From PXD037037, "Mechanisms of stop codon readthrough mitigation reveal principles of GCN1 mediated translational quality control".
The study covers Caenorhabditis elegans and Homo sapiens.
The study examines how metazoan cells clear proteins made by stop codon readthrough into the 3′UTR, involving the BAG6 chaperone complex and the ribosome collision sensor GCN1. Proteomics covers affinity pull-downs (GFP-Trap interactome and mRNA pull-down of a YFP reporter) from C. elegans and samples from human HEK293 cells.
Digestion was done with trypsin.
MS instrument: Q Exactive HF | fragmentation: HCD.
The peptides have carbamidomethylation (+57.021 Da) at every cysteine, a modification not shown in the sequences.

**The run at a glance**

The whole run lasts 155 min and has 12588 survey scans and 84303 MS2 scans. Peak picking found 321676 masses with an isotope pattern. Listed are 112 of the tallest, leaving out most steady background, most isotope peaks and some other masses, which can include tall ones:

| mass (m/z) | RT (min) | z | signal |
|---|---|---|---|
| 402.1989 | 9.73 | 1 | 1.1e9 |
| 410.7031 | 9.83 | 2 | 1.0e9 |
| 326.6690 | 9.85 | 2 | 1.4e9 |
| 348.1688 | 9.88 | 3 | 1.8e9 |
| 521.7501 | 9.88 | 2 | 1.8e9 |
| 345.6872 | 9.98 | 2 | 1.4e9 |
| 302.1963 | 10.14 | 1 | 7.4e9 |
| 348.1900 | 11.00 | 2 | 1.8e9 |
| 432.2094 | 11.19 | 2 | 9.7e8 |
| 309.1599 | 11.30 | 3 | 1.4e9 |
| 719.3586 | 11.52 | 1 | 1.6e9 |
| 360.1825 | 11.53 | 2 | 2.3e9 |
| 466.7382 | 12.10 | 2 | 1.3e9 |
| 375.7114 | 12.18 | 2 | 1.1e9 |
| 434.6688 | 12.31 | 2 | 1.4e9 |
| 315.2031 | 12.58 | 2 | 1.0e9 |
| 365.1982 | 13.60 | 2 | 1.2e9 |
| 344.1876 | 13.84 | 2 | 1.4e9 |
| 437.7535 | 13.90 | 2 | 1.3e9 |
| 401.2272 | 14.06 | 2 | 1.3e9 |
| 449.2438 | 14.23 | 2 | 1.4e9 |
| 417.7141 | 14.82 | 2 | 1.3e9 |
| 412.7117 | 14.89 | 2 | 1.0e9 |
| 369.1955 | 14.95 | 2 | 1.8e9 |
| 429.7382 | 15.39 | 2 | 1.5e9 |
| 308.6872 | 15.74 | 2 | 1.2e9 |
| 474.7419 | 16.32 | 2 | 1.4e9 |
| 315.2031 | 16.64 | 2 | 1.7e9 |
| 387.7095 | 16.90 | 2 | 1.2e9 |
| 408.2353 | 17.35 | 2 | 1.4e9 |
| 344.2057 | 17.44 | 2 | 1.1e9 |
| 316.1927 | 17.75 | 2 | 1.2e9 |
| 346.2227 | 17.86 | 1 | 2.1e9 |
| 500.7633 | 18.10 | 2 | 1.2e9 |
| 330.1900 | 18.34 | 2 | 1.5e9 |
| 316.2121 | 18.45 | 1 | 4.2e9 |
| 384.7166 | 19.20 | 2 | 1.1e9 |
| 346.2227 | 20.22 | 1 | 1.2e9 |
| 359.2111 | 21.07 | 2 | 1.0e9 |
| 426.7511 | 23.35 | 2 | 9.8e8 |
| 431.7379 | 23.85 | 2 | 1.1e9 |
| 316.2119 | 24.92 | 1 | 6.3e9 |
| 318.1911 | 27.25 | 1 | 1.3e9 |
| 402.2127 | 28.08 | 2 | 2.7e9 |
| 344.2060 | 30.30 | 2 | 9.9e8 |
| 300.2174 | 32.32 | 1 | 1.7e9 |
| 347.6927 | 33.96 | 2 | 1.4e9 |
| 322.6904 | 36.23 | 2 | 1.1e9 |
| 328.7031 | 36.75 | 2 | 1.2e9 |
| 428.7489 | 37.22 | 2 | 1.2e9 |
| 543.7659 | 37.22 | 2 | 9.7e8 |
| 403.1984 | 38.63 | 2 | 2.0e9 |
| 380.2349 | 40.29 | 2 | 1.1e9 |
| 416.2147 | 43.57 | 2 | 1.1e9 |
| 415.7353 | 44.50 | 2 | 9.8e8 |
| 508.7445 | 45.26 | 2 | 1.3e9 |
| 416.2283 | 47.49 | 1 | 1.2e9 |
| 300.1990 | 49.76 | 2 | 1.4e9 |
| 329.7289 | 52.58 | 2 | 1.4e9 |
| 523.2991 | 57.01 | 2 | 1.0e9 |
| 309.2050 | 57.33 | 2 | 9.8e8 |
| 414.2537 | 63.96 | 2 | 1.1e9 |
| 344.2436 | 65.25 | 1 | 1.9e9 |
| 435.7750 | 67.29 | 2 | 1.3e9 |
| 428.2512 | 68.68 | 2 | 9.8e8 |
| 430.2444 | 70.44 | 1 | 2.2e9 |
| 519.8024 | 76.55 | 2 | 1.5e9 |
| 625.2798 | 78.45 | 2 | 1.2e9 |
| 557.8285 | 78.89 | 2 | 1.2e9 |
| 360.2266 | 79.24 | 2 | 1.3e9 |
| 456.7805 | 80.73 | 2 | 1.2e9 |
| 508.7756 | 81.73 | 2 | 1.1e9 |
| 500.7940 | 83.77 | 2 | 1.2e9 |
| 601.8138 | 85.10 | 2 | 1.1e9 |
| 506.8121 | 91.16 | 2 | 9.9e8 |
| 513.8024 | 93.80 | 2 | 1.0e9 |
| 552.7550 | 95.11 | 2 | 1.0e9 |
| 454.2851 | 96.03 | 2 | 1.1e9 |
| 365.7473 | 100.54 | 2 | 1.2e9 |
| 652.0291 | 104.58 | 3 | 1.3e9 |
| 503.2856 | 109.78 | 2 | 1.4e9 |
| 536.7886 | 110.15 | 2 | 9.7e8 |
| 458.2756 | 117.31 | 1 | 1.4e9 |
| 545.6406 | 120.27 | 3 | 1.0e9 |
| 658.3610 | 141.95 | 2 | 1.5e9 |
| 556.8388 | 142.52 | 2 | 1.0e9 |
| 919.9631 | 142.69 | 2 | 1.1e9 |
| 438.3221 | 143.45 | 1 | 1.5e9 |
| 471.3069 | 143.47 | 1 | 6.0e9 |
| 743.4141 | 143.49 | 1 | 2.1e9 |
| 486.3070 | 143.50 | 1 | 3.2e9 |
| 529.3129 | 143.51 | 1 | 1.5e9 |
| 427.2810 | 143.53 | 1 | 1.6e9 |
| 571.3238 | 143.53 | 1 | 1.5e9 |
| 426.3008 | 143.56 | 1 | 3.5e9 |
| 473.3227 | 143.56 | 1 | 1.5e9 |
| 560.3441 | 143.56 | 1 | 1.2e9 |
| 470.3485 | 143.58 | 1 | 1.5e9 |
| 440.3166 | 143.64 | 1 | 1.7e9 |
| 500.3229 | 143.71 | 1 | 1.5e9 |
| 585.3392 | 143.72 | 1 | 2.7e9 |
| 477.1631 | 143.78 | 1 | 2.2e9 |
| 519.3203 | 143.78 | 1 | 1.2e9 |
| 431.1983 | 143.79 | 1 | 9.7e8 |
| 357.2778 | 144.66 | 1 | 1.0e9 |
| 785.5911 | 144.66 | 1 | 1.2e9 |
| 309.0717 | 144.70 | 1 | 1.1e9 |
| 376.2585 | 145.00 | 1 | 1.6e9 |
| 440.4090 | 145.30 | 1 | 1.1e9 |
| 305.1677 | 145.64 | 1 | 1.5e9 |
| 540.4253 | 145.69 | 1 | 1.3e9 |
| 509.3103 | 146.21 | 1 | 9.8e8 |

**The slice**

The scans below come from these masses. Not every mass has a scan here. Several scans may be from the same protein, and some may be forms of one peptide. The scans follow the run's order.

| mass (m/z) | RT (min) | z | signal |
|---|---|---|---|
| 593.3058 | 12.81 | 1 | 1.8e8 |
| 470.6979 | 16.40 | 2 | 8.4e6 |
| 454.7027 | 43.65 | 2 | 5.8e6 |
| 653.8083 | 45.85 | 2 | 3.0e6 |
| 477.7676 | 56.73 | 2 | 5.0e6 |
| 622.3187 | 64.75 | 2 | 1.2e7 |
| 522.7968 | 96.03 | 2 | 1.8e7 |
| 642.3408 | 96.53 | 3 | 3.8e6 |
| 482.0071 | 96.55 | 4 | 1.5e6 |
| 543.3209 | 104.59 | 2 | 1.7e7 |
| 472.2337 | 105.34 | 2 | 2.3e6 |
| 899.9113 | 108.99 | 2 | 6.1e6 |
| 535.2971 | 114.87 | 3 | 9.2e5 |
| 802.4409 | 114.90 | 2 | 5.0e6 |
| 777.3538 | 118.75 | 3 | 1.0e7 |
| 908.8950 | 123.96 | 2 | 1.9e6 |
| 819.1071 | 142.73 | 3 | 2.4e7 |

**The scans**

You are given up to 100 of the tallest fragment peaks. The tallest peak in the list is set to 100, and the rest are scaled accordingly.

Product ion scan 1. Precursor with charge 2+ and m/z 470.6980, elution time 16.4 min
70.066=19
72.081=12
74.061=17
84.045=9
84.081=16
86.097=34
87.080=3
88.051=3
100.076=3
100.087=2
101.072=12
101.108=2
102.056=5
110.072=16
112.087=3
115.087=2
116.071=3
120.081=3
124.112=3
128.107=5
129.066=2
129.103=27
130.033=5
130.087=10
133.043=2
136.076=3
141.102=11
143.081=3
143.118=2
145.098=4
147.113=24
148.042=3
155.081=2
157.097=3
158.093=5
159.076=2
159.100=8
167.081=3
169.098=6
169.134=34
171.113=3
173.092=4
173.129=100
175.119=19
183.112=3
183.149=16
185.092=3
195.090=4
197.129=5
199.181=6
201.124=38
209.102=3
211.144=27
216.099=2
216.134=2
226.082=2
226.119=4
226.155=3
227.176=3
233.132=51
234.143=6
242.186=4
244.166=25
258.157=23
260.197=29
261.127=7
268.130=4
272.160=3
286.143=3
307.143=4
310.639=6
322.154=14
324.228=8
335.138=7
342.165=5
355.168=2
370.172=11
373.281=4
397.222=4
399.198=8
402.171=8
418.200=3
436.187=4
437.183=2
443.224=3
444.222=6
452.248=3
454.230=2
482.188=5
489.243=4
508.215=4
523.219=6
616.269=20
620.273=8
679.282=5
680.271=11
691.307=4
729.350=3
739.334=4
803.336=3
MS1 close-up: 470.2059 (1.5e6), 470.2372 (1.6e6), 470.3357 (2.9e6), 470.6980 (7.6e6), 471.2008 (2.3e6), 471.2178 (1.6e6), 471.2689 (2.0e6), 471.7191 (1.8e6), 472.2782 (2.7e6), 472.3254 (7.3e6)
Best hit: M(+15.99)IGDADM(+15.99)R, 0.99
Protein: Spliceosome RNA helicase DDX39B homolog (hel-1, Q18212)
Peak annotations: 86.10 [imm L/I], 112.09 [imm R-NH3], 158.09 [y1-NH3], 175.12 [y1], 197.13 [b2-CH4SO], 233.13 [a2], 258.16 [y2-CH4SO], 261.13 [b2], 322.15 [y2], 437.18 [y3], 444.22 [y4-CH4SO], 508.22 [y4], 616.27 [y6-CH4SO], 680.27 [y6], 729.35 [y7-CH4SO]

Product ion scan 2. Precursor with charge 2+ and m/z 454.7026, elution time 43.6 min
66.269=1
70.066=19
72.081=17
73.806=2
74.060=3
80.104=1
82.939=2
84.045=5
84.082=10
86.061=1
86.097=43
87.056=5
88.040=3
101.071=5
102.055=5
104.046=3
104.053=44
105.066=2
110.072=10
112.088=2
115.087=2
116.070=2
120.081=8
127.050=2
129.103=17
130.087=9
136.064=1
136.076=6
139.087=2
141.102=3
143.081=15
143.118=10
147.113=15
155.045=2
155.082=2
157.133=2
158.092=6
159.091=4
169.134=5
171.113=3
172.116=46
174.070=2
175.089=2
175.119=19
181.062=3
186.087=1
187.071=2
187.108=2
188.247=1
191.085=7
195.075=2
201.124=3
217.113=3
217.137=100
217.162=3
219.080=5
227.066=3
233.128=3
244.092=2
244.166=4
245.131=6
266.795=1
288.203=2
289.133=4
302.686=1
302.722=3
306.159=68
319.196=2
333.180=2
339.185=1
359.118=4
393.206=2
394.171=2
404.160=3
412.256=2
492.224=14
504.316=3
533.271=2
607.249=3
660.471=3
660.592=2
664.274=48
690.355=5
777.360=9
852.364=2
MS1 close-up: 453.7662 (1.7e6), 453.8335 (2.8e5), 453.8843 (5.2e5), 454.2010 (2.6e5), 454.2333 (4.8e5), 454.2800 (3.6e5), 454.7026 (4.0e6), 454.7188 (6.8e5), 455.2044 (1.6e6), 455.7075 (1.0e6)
Best hit: MIGDADMR, 0.99
Protein: Spliceosome RNA helicase DDX39B homolog (hel-1, Q18212)
Peak annotations: 86.10 [imm L/I], 88.04 [imm D], 104.05 [imm M], 112.09 [imm R-NH3], 143.12 [int. IG-CO], 158.09 [y1-NH3], 171.11 [int. IG], 175.12 [y1], 187.07 [int. DA], 217.14 [a2], 244.09 [int. GDA], 245.13 [b2], 289.13 [y2-NH3], 306.16 [y2], 359.12 [int. GDAD], 404.16 [y3-NH3], 492.22 [y4], 607.25 [y5], 664.27 [y6], 777.36 [y7]

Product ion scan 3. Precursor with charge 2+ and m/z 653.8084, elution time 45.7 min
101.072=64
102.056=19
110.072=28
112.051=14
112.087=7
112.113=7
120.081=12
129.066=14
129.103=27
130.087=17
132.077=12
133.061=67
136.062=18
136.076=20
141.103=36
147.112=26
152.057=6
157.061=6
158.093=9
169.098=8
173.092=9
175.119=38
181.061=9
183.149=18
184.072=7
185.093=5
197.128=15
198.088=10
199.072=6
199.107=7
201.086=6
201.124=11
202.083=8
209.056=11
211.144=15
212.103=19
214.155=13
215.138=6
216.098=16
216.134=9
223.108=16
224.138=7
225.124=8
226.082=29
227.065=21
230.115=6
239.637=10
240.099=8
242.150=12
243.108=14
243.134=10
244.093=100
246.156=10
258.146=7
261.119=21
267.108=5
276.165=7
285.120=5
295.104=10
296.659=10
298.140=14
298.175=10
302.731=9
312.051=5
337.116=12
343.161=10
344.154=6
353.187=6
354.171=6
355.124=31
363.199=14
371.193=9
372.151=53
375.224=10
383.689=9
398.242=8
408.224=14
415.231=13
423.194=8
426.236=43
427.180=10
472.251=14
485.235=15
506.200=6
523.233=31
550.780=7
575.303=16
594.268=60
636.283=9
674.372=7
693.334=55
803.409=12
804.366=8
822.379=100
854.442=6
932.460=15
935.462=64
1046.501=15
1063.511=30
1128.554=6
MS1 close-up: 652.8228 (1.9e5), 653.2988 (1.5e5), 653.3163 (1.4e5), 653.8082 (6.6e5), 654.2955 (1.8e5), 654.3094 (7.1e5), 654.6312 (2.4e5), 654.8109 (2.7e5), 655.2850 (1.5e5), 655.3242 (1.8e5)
Best hit: DQQLEVACSTR, 0.99
Protein: FErroChelatase-Like (fecl-1, G5EBW5)
Peak annotations: 101.07 [imm Q], 102.06 [imm E], 112.09 [imm R-NH3], 158.09 [y1-NH3], 175.12 [y1], 214.16 [int. QL-CO], 215.14 [int. LE-CO], 216.10 [a2], 225.12 [int. LE-H2O], 226.08 [b2-H2O], 227.07 [b2-NH3], 242.15 [int. QL], 243.13 [int. LE], 244.09 [b2], 276.17 [y2], 344.15 [a3], 355.12 [b3-NH3], 363.20 [y3], 371.19 [int. QLE], 372.15 [b3], 485.24 [b4], 506.20 [y4-NH3], 523.23 [y4], 594.27 [y5], 693.33 [y6], 804.37 [y7-H2O], 822.38 [y7], 935.46 [y8], 1046.50 [y9-NH3], 1063.51 [y9]

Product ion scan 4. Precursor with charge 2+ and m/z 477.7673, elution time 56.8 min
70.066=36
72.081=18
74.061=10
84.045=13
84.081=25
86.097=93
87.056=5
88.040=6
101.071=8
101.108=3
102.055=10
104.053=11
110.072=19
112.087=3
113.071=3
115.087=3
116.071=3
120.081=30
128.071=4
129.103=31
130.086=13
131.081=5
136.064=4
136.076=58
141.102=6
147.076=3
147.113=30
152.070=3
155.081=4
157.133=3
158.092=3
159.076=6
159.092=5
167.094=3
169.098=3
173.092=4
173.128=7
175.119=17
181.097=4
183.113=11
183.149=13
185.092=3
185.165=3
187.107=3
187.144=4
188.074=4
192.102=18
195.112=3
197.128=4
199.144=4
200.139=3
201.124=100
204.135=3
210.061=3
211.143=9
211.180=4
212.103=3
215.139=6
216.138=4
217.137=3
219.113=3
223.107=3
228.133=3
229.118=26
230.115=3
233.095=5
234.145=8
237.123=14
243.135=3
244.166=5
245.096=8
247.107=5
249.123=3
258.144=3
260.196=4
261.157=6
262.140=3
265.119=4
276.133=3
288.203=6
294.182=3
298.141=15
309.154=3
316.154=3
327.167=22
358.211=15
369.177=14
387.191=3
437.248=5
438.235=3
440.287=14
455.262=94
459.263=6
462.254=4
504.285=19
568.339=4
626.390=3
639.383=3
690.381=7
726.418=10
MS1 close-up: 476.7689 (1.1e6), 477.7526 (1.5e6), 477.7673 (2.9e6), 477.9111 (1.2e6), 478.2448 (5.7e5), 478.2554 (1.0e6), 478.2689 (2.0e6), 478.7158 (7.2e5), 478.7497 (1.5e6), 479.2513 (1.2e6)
Best hit: DLSAIPPNK, 0.99
Protein: TLC domain-containing protein fld-1 (fld-1, G5EF48)
Peak annotations: 70.07 [imm P], 84.08 [imm K-NH3], 86.10 [imm L/I], 87.06 [imm N], 88.04 [a1], 101.11 [imm K], 129.10 [y1-H2O], 130.09 [y1-NH3], 131.08 [int. SA-CO], 147.11 [y1], 159.08 [int. SA], 183.15 [int. IP-CO], 195.11 [int. PP], 201.12 [a2], 211.14 [int. IP], 212.10 [int. PN], 228.13 [y4^2], 229.12 [b2], 261.16 [y2], 298.14 [b3-H2O], 309.15 [int. PPN], 316.15 [b3], 358.21 [y3], 369.18 [b4-H2O], 387.19 [b4], 437.25 [y4-H2O], 438.24 [y4-NH3], 455.26 [y4], 568.34 [y5], 639.38 [y6], 726.42 [y7]

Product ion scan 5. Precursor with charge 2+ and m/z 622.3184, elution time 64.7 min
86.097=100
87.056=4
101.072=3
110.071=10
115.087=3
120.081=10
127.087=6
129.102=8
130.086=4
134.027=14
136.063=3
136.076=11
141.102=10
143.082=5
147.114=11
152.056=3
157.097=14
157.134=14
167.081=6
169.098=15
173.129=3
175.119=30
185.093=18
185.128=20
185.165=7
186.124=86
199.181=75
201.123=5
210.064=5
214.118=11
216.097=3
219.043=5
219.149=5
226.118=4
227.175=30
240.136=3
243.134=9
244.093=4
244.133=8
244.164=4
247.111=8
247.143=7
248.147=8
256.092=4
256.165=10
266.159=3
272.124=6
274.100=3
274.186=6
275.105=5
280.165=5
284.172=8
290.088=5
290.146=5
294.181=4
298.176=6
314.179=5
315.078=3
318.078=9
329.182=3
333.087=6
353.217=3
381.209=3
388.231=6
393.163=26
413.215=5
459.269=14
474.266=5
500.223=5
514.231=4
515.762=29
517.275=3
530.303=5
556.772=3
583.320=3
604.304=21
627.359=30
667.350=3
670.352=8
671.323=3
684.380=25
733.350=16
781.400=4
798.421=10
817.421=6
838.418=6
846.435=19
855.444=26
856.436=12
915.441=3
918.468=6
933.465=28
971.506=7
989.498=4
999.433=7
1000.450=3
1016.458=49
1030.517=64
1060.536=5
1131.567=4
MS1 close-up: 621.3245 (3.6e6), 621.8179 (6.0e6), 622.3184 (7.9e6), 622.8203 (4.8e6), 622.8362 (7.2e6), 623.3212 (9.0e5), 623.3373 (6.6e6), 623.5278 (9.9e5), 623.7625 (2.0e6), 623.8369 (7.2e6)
Best hit: NVPSLESQVDR, 0.99
Protein: FErroChelatase-Like (fecl-1, G5EBW5)
Peak annotations: 86.10 [imm L/I], 87.06 [a1], 101.07 [imm Q], 175.12 [y1], 186.12 [a2], 214.12 [b2], 280.17 [int. PSL-H2O], 290.15 [y2], 298.18 [int. PSL], 515.76 [y9^2], 517.28 [y4], 604.30 [y5], 733.35 [y6], 846.44 [y7], 933.47 [y8], 1030.52 [y9]
Further peaks fit a co-eluting peptide: LAAATFSGIEHK, charge 2, m/z 622.84; its peaks: 147.11 [y1], 185.13 [b2], 256.17 [b3], 284.17 [y2], 413.22 [y3], 583.32 [y5], 670.35 [y6], 817.42 [y7], 918.47 [y8]

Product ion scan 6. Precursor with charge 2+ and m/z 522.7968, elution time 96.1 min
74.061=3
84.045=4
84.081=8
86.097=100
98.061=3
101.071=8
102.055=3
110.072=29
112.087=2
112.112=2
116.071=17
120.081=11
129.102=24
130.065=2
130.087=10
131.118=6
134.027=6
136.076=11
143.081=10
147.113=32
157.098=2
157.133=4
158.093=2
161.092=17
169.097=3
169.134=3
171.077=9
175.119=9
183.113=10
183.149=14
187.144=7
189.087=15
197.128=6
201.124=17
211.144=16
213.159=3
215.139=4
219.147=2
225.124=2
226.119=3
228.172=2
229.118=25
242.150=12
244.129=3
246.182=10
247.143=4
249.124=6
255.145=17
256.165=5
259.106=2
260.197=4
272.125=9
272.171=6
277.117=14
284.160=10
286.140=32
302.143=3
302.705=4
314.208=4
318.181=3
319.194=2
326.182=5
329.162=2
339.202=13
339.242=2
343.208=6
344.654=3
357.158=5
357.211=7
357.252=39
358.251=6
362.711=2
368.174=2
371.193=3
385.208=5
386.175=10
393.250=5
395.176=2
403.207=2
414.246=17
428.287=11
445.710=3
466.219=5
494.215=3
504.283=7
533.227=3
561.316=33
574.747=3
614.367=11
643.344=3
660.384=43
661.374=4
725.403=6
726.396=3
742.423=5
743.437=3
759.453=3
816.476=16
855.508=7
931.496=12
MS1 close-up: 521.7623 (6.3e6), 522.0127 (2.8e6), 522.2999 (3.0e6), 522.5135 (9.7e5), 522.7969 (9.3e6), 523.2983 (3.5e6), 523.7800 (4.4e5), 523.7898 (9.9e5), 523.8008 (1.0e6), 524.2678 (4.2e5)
Best hit: LDGVVFAAPR, 0.99
Protein: FErroChelatase-Like (fecl-1, G5EBW5)
Peak annotations: 86.10 [imm L/I], 112.09 [imm R-NH3], 120.08 [imm F], 158.09 [y1-NH3], 175.12 [y1], 201.12 [a2], 229.12 [b2], 255.15 [y2-NH3], 256.17 [int. GVV], 272.13 [int. DGV], 272.17 [y2], 286.14 [b3], 318.18 [int. VFA], 326.18 [y3-NH3], 343.21 [y3], 357.21 [a4], 371.19 [int. DGVV], 385.21 [b4], 414.25 [y4], 561.32 [y5], 660.38 [y6], 742.42 [y7-NH3], 759.45 [y7], 816.48 [y8], 931.50 [y9]
Further peaks fit a co-eluting peptide: STLQWAPIK, charge 2, m/z 522.30; its peaks: 147.11 [y1], 189.09 [b2], 260.20 [y2], 357.25 [y3], 428.29 [y4], 614.37 [y5], 855.51 [y7]

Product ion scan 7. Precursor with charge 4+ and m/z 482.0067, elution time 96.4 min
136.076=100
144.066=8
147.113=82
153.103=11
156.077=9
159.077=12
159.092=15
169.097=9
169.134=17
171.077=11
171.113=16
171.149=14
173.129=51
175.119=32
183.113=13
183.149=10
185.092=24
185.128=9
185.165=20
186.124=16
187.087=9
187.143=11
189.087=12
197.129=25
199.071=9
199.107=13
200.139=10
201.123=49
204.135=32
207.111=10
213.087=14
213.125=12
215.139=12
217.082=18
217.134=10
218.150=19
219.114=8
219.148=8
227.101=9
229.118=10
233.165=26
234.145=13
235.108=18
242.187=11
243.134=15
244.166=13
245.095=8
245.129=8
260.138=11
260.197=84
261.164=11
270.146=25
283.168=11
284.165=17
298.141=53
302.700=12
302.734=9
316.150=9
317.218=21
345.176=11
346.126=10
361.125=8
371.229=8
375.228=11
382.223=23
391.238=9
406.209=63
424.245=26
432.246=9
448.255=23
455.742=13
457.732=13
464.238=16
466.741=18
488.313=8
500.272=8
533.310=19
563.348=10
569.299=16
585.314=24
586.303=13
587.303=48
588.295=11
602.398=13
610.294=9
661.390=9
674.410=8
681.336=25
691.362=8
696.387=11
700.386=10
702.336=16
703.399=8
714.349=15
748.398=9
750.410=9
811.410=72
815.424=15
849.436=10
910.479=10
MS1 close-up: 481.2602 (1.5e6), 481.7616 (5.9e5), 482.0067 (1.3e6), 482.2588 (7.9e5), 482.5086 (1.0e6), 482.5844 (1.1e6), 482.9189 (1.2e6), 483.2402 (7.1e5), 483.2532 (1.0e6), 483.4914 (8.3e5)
Best hit: KIEESLDTVVPEHGPFK, 0.99
Protein: FErroChelatase-Like (fecl-1, G5EBW5)
Peak annotations: 147.11 [y1], 242.19 [b2], 298.14 [int. SLD-H2O], 316.15 [int. SLD], 346.13 [int. EES], 371.23 [b3], 391.24 [y3], 406.21 [y7^2], 448.26 [y4], 455.74 [y8^2], 500.27 [b4], 569.30 [b5-H2O], 585.31 [y5], 587.30 [b5], 700.39 [b6], 811.41 [y7], 910.48 [y8]

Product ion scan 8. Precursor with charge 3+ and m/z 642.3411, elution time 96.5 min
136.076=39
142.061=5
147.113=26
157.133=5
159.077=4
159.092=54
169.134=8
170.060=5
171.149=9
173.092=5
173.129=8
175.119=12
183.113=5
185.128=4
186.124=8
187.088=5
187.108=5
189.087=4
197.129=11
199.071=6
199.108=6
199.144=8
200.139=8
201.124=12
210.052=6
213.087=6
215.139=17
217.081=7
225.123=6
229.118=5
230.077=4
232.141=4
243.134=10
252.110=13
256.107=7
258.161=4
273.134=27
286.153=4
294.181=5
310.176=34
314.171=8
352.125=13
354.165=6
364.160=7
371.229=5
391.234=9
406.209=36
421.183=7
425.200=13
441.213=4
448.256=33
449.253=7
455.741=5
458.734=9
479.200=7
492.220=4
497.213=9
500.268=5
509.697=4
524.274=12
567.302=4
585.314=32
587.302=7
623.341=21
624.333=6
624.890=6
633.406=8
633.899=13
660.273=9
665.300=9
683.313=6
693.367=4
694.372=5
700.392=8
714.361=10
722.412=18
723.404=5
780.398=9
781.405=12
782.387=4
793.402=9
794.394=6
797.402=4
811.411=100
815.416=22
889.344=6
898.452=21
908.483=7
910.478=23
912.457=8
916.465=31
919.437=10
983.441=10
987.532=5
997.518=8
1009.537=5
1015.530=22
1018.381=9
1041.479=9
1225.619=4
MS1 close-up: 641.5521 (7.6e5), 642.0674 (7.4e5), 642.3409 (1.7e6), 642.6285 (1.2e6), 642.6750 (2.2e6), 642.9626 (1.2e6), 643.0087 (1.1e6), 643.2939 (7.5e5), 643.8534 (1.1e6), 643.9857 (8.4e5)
The same neutral mass as scan 7, at another charge and at about the same time. Recurring here: that scan's y1, y3, y4, y5, y7, y7^2, y8 and y8^2.
Best hit: KIEESLDTVVPEHGPFK, 0.99
Protein: FErroChelatase-Like (fecl-1, G5EBW5)
Peak annotations: 147.11 [y1], 294.18 [y2], 364.16 [int. PEH], 371.23 [b3], 391.23 [y3], 406.21 [y7^2], 421.18 [int. PEHG], 448.26 [y4], 455.74 [y8^2], 458.73 [b8^2], 500.27 [b4], 585.31 [y5], 587.30 [b5], 665.30 [int. PEHGPF], 700.39 [b6], 714.36 [y6], 793.40 [y7-H2O], 797.40 [b7-H2O], 811.41 [y7], 815.42 [b7], 898.45 [b8-H2O], 910.48 [y8], 916.47 [b8], 987.53 [a9], 997.52 [b9-H2O], 1009.54 [y9], 1015.53 [b9], 1225.62 [y11]

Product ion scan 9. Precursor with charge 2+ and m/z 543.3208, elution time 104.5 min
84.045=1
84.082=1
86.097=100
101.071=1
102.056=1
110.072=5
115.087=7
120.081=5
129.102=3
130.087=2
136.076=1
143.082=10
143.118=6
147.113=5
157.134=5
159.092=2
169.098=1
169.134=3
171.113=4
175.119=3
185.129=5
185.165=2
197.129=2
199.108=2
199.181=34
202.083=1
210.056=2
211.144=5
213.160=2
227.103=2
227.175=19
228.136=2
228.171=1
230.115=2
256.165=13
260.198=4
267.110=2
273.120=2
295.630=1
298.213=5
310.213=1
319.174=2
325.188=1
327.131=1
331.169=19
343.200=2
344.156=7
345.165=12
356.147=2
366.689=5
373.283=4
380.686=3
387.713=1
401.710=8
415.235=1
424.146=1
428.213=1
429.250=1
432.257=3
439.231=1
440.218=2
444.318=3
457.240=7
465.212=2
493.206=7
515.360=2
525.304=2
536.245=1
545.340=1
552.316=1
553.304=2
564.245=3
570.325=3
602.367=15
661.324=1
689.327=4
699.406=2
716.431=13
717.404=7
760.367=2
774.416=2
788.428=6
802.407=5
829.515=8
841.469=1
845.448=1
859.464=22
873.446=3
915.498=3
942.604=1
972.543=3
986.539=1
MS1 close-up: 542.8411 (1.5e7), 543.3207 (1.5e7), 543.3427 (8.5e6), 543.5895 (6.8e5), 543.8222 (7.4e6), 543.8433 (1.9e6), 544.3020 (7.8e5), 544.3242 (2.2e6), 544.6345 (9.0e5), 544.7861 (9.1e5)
Best hit: LLAADGLLGSR, 0.99
Protein: TLC domain-containing protein fld-1 (fld-1, G5EF48)
Peak annotations: 86.10 [imm L/I], 143.12 [int. GL-CO], 157.13 [int. LA-CO], 171.11 [int. GL], 175.12 [y1], 185.13 [int. LA], 199.18 [a2], 227.18 [b2], 298.21 [b3], 319.17 [y3], 432.26 [y4], 545.34 [y5], 602.37 [y6], 788.43 [y8], 859.46 [y9], 972.54 [y10]
Further peaks fit a co-eluting peptide: AAIINSAALLK, charge 2, m/z 542.84; its peaks: 143.08 [b2], 147.11 [y1], 256.17 [b3], 260.20 [y2], 373.28 [y3], 444.32 [y4], 570.33 [b6], 716.43 [y7], 829.52 [y8], 942.60 [y9]

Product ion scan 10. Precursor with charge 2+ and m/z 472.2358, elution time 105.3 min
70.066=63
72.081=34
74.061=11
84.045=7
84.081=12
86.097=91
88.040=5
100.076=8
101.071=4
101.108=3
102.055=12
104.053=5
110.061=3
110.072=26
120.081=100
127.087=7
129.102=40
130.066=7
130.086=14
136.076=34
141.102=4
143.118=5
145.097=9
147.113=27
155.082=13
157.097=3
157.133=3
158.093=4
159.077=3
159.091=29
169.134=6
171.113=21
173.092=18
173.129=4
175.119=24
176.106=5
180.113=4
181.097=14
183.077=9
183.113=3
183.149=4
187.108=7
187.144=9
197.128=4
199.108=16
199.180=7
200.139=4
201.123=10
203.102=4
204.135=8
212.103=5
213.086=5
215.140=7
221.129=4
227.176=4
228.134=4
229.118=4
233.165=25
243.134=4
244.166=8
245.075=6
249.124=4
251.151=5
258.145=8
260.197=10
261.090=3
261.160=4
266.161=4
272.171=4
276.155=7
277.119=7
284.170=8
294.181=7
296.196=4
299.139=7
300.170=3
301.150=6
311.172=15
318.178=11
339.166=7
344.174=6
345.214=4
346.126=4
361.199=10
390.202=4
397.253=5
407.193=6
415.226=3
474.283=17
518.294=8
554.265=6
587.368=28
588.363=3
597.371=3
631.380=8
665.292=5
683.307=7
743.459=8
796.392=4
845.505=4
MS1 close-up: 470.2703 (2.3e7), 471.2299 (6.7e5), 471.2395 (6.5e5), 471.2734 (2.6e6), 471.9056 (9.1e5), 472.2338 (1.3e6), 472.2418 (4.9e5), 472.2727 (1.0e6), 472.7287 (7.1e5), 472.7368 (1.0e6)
Best hit: FLEFMEK, 0.99
Protein: Leprecan-like alpha-helical domain-containing protein (CELE_Y73F8A.26, Q9NA33)
Peak annotations: 84.05 [imm E-H2O], 84.08 [imm K-NH3], 86.10 [imm L/I], 101.11 [imm K], 102.06 [imm E], 104.05 [imm M], 120.08 [imm F], 129.10 [y1-H2O], 130.09 [y1-NH3], 147.11 [y1], 233.17 [a2], 258.15 [y2-H2O], 261.16 [b2], 276.16 [y2], 390.20 [b3], 407.19 [y3], 554.27 [y4], 665.29 [y5-H2O], 683.31 [y5], 796.39 [y6]

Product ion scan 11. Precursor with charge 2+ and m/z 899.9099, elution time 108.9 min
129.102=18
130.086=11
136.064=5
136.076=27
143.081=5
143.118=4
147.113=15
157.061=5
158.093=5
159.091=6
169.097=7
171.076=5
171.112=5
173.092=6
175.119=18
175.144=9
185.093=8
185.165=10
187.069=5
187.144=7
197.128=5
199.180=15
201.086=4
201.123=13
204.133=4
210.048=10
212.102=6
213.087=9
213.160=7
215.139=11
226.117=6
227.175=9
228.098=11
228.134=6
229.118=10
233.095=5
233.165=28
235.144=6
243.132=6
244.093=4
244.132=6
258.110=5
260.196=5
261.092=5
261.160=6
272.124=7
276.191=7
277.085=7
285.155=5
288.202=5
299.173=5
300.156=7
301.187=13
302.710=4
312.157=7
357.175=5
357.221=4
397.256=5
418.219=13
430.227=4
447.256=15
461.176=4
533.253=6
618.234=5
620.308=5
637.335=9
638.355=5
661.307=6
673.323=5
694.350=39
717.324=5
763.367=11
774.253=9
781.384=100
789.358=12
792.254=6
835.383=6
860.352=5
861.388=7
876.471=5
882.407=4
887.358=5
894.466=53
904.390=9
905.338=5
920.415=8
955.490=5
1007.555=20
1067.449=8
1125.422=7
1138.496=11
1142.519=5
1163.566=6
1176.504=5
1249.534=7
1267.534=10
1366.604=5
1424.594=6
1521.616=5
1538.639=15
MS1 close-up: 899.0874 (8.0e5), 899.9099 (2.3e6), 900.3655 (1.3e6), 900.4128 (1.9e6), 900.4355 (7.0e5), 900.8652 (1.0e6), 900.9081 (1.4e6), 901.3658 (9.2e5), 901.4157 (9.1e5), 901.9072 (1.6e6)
Best hit: FIN(+0.98)GVEAYDQQDWGR, 0.95
Protein: Leprecan-like alpha-helical domain-containing protein (CELE_Y73F8A.26, Q9NA33)
Peak annotations: 136.08 [imm Y], 158.09 [y1-NH3], 159.09 [imm W], 175.12 [y1], 233.17 [a2], 261.16 [b2], 272.12 [int. N(+0.98)GV], 300.16 [int. VEA], 357.18 [int. GVEA], 418.22 [y3], 533.25 [y4], 661.31 [b6], 789.36 [y6], 887.36 [y7-NH3], 904.39 [y7], 1067.45 [y8], 1138.50 [b10], 1249.53 [b11-NH3], 1267.53 [y10], 1366.60 [y11], 1521.62 [y13-NH3], 1538.64 [y13]

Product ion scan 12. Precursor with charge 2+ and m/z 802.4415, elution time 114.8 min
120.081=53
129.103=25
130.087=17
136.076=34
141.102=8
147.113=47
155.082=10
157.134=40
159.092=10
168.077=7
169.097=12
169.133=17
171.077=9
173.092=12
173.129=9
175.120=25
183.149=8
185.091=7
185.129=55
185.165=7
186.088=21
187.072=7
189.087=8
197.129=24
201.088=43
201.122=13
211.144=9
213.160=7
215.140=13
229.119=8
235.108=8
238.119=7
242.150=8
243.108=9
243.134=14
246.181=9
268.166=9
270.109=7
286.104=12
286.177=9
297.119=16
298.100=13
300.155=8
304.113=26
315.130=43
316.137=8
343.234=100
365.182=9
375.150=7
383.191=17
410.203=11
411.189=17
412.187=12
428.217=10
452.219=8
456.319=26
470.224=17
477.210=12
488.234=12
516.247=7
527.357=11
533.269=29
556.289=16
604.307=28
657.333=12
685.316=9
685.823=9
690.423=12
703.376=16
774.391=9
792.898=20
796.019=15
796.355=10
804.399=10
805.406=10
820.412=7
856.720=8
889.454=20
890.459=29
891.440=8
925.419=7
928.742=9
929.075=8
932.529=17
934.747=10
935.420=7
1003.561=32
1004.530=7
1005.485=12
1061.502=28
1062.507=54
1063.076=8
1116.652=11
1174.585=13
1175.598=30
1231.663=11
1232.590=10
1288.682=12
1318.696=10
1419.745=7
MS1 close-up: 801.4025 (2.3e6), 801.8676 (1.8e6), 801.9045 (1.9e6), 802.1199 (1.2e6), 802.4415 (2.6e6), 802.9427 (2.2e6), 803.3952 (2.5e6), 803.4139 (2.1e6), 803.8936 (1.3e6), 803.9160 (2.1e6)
Best hit: LATSDLANQYALPVK, 0.99
Protein: Methyltransferase domain-containing protein (CELE_H20J04.9, Q4W5T6)
Peak annotations: 129.10 [y1-H2O], 130.09 [y1-NH3], 136.08 [imm Y], 147.11 [y1], 157.13 [a2], 185.13 [b2], 246.18 [y2], 268.17 [b3-H2O], 286.10 [int. TSD-H2O], 286.18 [b3], 300.16 [int. DLA], 304.11 [int. TSD], 343.23 [y3], 375.15 [int. ATSD], 456.32 [y4], 470.22 [b5-H2O], 477.21 [int. ANQY], 488.23 [b5], 527.36 [y5], 690.42 [y6], 932.53 [y8], 1003.56 [y9], 1116.65 [y10], 1231.66 [y11], 1318.70 [y12], 1419.75 [y13]
Further peaks fit a co-eluting peptide: QGEILGDWVAPSSSR, charge 2, m/z 801.40; its peaks: 175.12 [y1], 186.09 [b2], 315.13 [b3], 428.22 [b4], 533.27 [y5], 604.31 [y6], 703.38 [y7], 889.45 [y8], 1061.50 [y10], 1174.59 [y11]

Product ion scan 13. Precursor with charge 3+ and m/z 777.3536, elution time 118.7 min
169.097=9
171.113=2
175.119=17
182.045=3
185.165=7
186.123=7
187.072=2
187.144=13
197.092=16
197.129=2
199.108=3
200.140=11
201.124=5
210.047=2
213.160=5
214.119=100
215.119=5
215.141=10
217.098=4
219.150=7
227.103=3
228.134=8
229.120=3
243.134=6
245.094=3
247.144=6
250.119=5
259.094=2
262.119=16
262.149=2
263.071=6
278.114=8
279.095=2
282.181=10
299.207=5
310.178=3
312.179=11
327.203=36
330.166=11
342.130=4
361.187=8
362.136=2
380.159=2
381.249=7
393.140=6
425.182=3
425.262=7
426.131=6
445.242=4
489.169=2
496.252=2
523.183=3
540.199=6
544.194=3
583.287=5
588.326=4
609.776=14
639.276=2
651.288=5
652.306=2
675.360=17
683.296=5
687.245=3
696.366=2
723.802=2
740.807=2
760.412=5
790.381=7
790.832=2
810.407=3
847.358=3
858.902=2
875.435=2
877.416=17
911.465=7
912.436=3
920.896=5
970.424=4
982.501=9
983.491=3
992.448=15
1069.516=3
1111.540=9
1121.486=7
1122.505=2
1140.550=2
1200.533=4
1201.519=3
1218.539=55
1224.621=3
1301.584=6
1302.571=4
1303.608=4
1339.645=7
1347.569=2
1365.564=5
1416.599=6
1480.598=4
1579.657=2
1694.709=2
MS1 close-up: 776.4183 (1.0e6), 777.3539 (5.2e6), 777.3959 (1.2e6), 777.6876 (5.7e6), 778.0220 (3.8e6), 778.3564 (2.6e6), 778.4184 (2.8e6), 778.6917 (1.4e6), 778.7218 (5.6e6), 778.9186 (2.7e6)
Best hit: VNIVFNYDM(+15.99)PEDSDSYLHR, 0.99
Protein: Spliceosome RNA helicase DDX39B homolog (hel-1, Q18212)
Peak annotations: 175.12 [y1], 185.17 [int. IV-CO], 186.12 [a2], 197.09 [b2-NH3], 199.11 [int. PE-CO], 200.14 [int. NI-CO], 213.16 [int. IV], 214.12 [b2], 219.15 [int. VF-CO], 227.10 [int. PE], 228.13 [int. NI], 245.09 [int. M(+15.99)P], 247.14 [int. VF], 250.12 [int. NY-CO], 262.12 [int. FN], 263.07 [int. DM(+15.99)], 278.11 [int. NY], 279.10 [int. YD], 299.21 [a3], 310.18 [b3-NH3], 312.18 [y2], 327.20 [b3], 342.13 [int. PED], 361.19 [int. VFN], 393.14 [int. NYD], 425.18 [int. FNY], 425.26 [y3], 426.13 [int. YDM(+15.99)], 489.17 [int. DM(+15.99)PE], 523.18 [int. YDM(+15.99)P], 588.33 [y4], 609.78 [y10^2], 651.29 [y11-CH4SO^2], 675.36 [y5], 683.30 [y11^2], 740.81 [y12^2], 790.38 [y6], 877.42 [y7], 992.45 [y8], 1121.49 [y9], 1200.53 [y10-H2O], 1201.52 [y10-NH3], 1218.54 [y10], 1301.58 [y11-CH4SO], 1347.57 [y11-H2O], 1365.56 [y11], 1416.60 [y12-CH4SO], 1480.60 [y12], 1579.66 [y13-CH4SO]

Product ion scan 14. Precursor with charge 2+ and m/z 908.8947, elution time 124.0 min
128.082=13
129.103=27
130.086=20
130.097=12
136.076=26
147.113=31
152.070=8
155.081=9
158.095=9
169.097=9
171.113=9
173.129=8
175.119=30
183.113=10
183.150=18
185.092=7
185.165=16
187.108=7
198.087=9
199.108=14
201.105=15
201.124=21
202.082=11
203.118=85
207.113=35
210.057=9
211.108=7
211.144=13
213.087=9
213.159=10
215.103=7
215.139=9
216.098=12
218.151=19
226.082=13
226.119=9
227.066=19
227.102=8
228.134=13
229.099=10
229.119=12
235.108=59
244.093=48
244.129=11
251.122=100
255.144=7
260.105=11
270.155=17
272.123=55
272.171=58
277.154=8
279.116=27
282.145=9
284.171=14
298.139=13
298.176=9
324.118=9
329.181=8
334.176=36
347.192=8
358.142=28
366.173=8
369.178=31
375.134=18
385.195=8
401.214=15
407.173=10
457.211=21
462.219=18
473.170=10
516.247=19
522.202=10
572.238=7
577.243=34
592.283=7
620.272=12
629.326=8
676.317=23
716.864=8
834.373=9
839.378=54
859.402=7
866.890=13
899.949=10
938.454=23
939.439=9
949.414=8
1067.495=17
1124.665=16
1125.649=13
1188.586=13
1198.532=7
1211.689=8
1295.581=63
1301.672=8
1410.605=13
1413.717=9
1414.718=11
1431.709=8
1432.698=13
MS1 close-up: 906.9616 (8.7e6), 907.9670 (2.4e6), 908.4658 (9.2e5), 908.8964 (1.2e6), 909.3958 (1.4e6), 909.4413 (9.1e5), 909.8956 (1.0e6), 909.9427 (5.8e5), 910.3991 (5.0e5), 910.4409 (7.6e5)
Best hit: FMQDPMEVYVDDEAK, 0.99
Protein: Spliceosome RNA helicase DDX39B homolog (hel-1, Q18212)
Peak annotations: 129.10 [y1-H2O], 130.09 [y1-NH3], 136.08 [imm Y], 147.11 [y1], 201.12 [y2-NH3], 218.15 [y2], 251.12 [a2], 279.12 [b2], 329.18 [y3-H2O], 347.19 [y3], 358.14 [int. PME], 375.13 [int. MQD], 407.17 [b3], 457.21 [int. PMEV], 462.22 [y4], 473.17 [int. DPME], 522.20 [b4], 577.24 [y5], 620.27 [int. PMEVY], 676.32 [y6], 839.38 [y7], 938.45 [y8], 1067.50 [y9], 1198.53 [y10], 1295.58 [y11], 1410.61 [y12]

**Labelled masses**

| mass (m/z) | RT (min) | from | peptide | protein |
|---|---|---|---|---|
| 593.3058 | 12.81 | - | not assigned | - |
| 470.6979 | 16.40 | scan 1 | M(+15.99)IGDADM(+15.99)R | hel-1 |
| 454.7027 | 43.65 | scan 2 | MIGDADMR | hel-1 |
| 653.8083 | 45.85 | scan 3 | DQQLEVACSTR | fecl-1 |
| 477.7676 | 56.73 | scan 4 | DLSAIPPNK | fld-1 |
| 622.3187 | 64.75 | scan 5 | NVPSLESQVDR | fecl-1 |
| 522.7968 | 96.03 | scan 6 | LDGVVFAAPR | fecl-1 |
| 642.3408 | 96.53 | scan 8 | KIEESLDTVVPEHGPFK | fecl-1 |
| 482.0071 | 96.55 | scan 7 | KIEESLDTVVPEHGPFK | fecl-1 |
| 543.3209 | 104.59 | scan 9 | LLAADGLLGSR | fld-1 |
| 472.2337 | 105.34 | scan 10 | FLEFMEK | Leprecan-like alpha-helical domain-containing protein (Q9NA33) |
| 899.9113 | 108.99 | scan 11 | FIN(+0.98)GVEAYDQQDWGR | Leprecan-like alpha-helical domain-containing protein (Q9NA33) |
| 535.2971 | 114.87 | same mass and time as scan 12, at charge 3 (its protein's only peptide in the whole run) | LATSDLANQYALPVK | Methyltransferase domain-containing protein (Q4W5T6) (rests on one peptide) |
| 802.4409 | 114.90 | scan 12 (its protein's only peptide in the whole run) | LATSDLANQYALPVK | Methyltransferase domain-containing protein (Q4W5T6) (rests on one peptide) |
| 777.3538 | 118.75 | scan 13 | VNIVFNYDM(+15.99)PEDSDSYLHR | hel-1 |
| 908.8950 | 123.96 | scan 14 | FMQDPMEVYVDDEAK | hel-1 |
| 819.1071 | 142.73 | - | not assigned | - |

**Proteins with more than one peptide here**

- Scans 1, 2, 13 and 14: 3 peptides of Spliceosome RNA helicase DDX39B homolog (hel-1, Q18212). These scans cover residues 197-204, 238-252 and 352-370 of its 425 residues.
- Scans 3, 5, 6, 7 and 8: 4 peptides of FErroChelatase-Like (fecl-1, G5EBW5). These scans cover residues 89-99, 103-119, 227-236 and 354-364 of its 374 residues.
- Scans 4 and 9: 2 peptides of TLC domain-containing protein fld-1 (fld-1, G5EF48). These scans cover residues 95-103 and 290-300 of its 350 residues.
- Scans 10 and 11: 2 peptides of Leprecan-like alpha-helical domain-containing protein (CELE_Y73F8A.26, Q9NA33). These scans cover residues 187-201 and 345-351 of its 476 residues.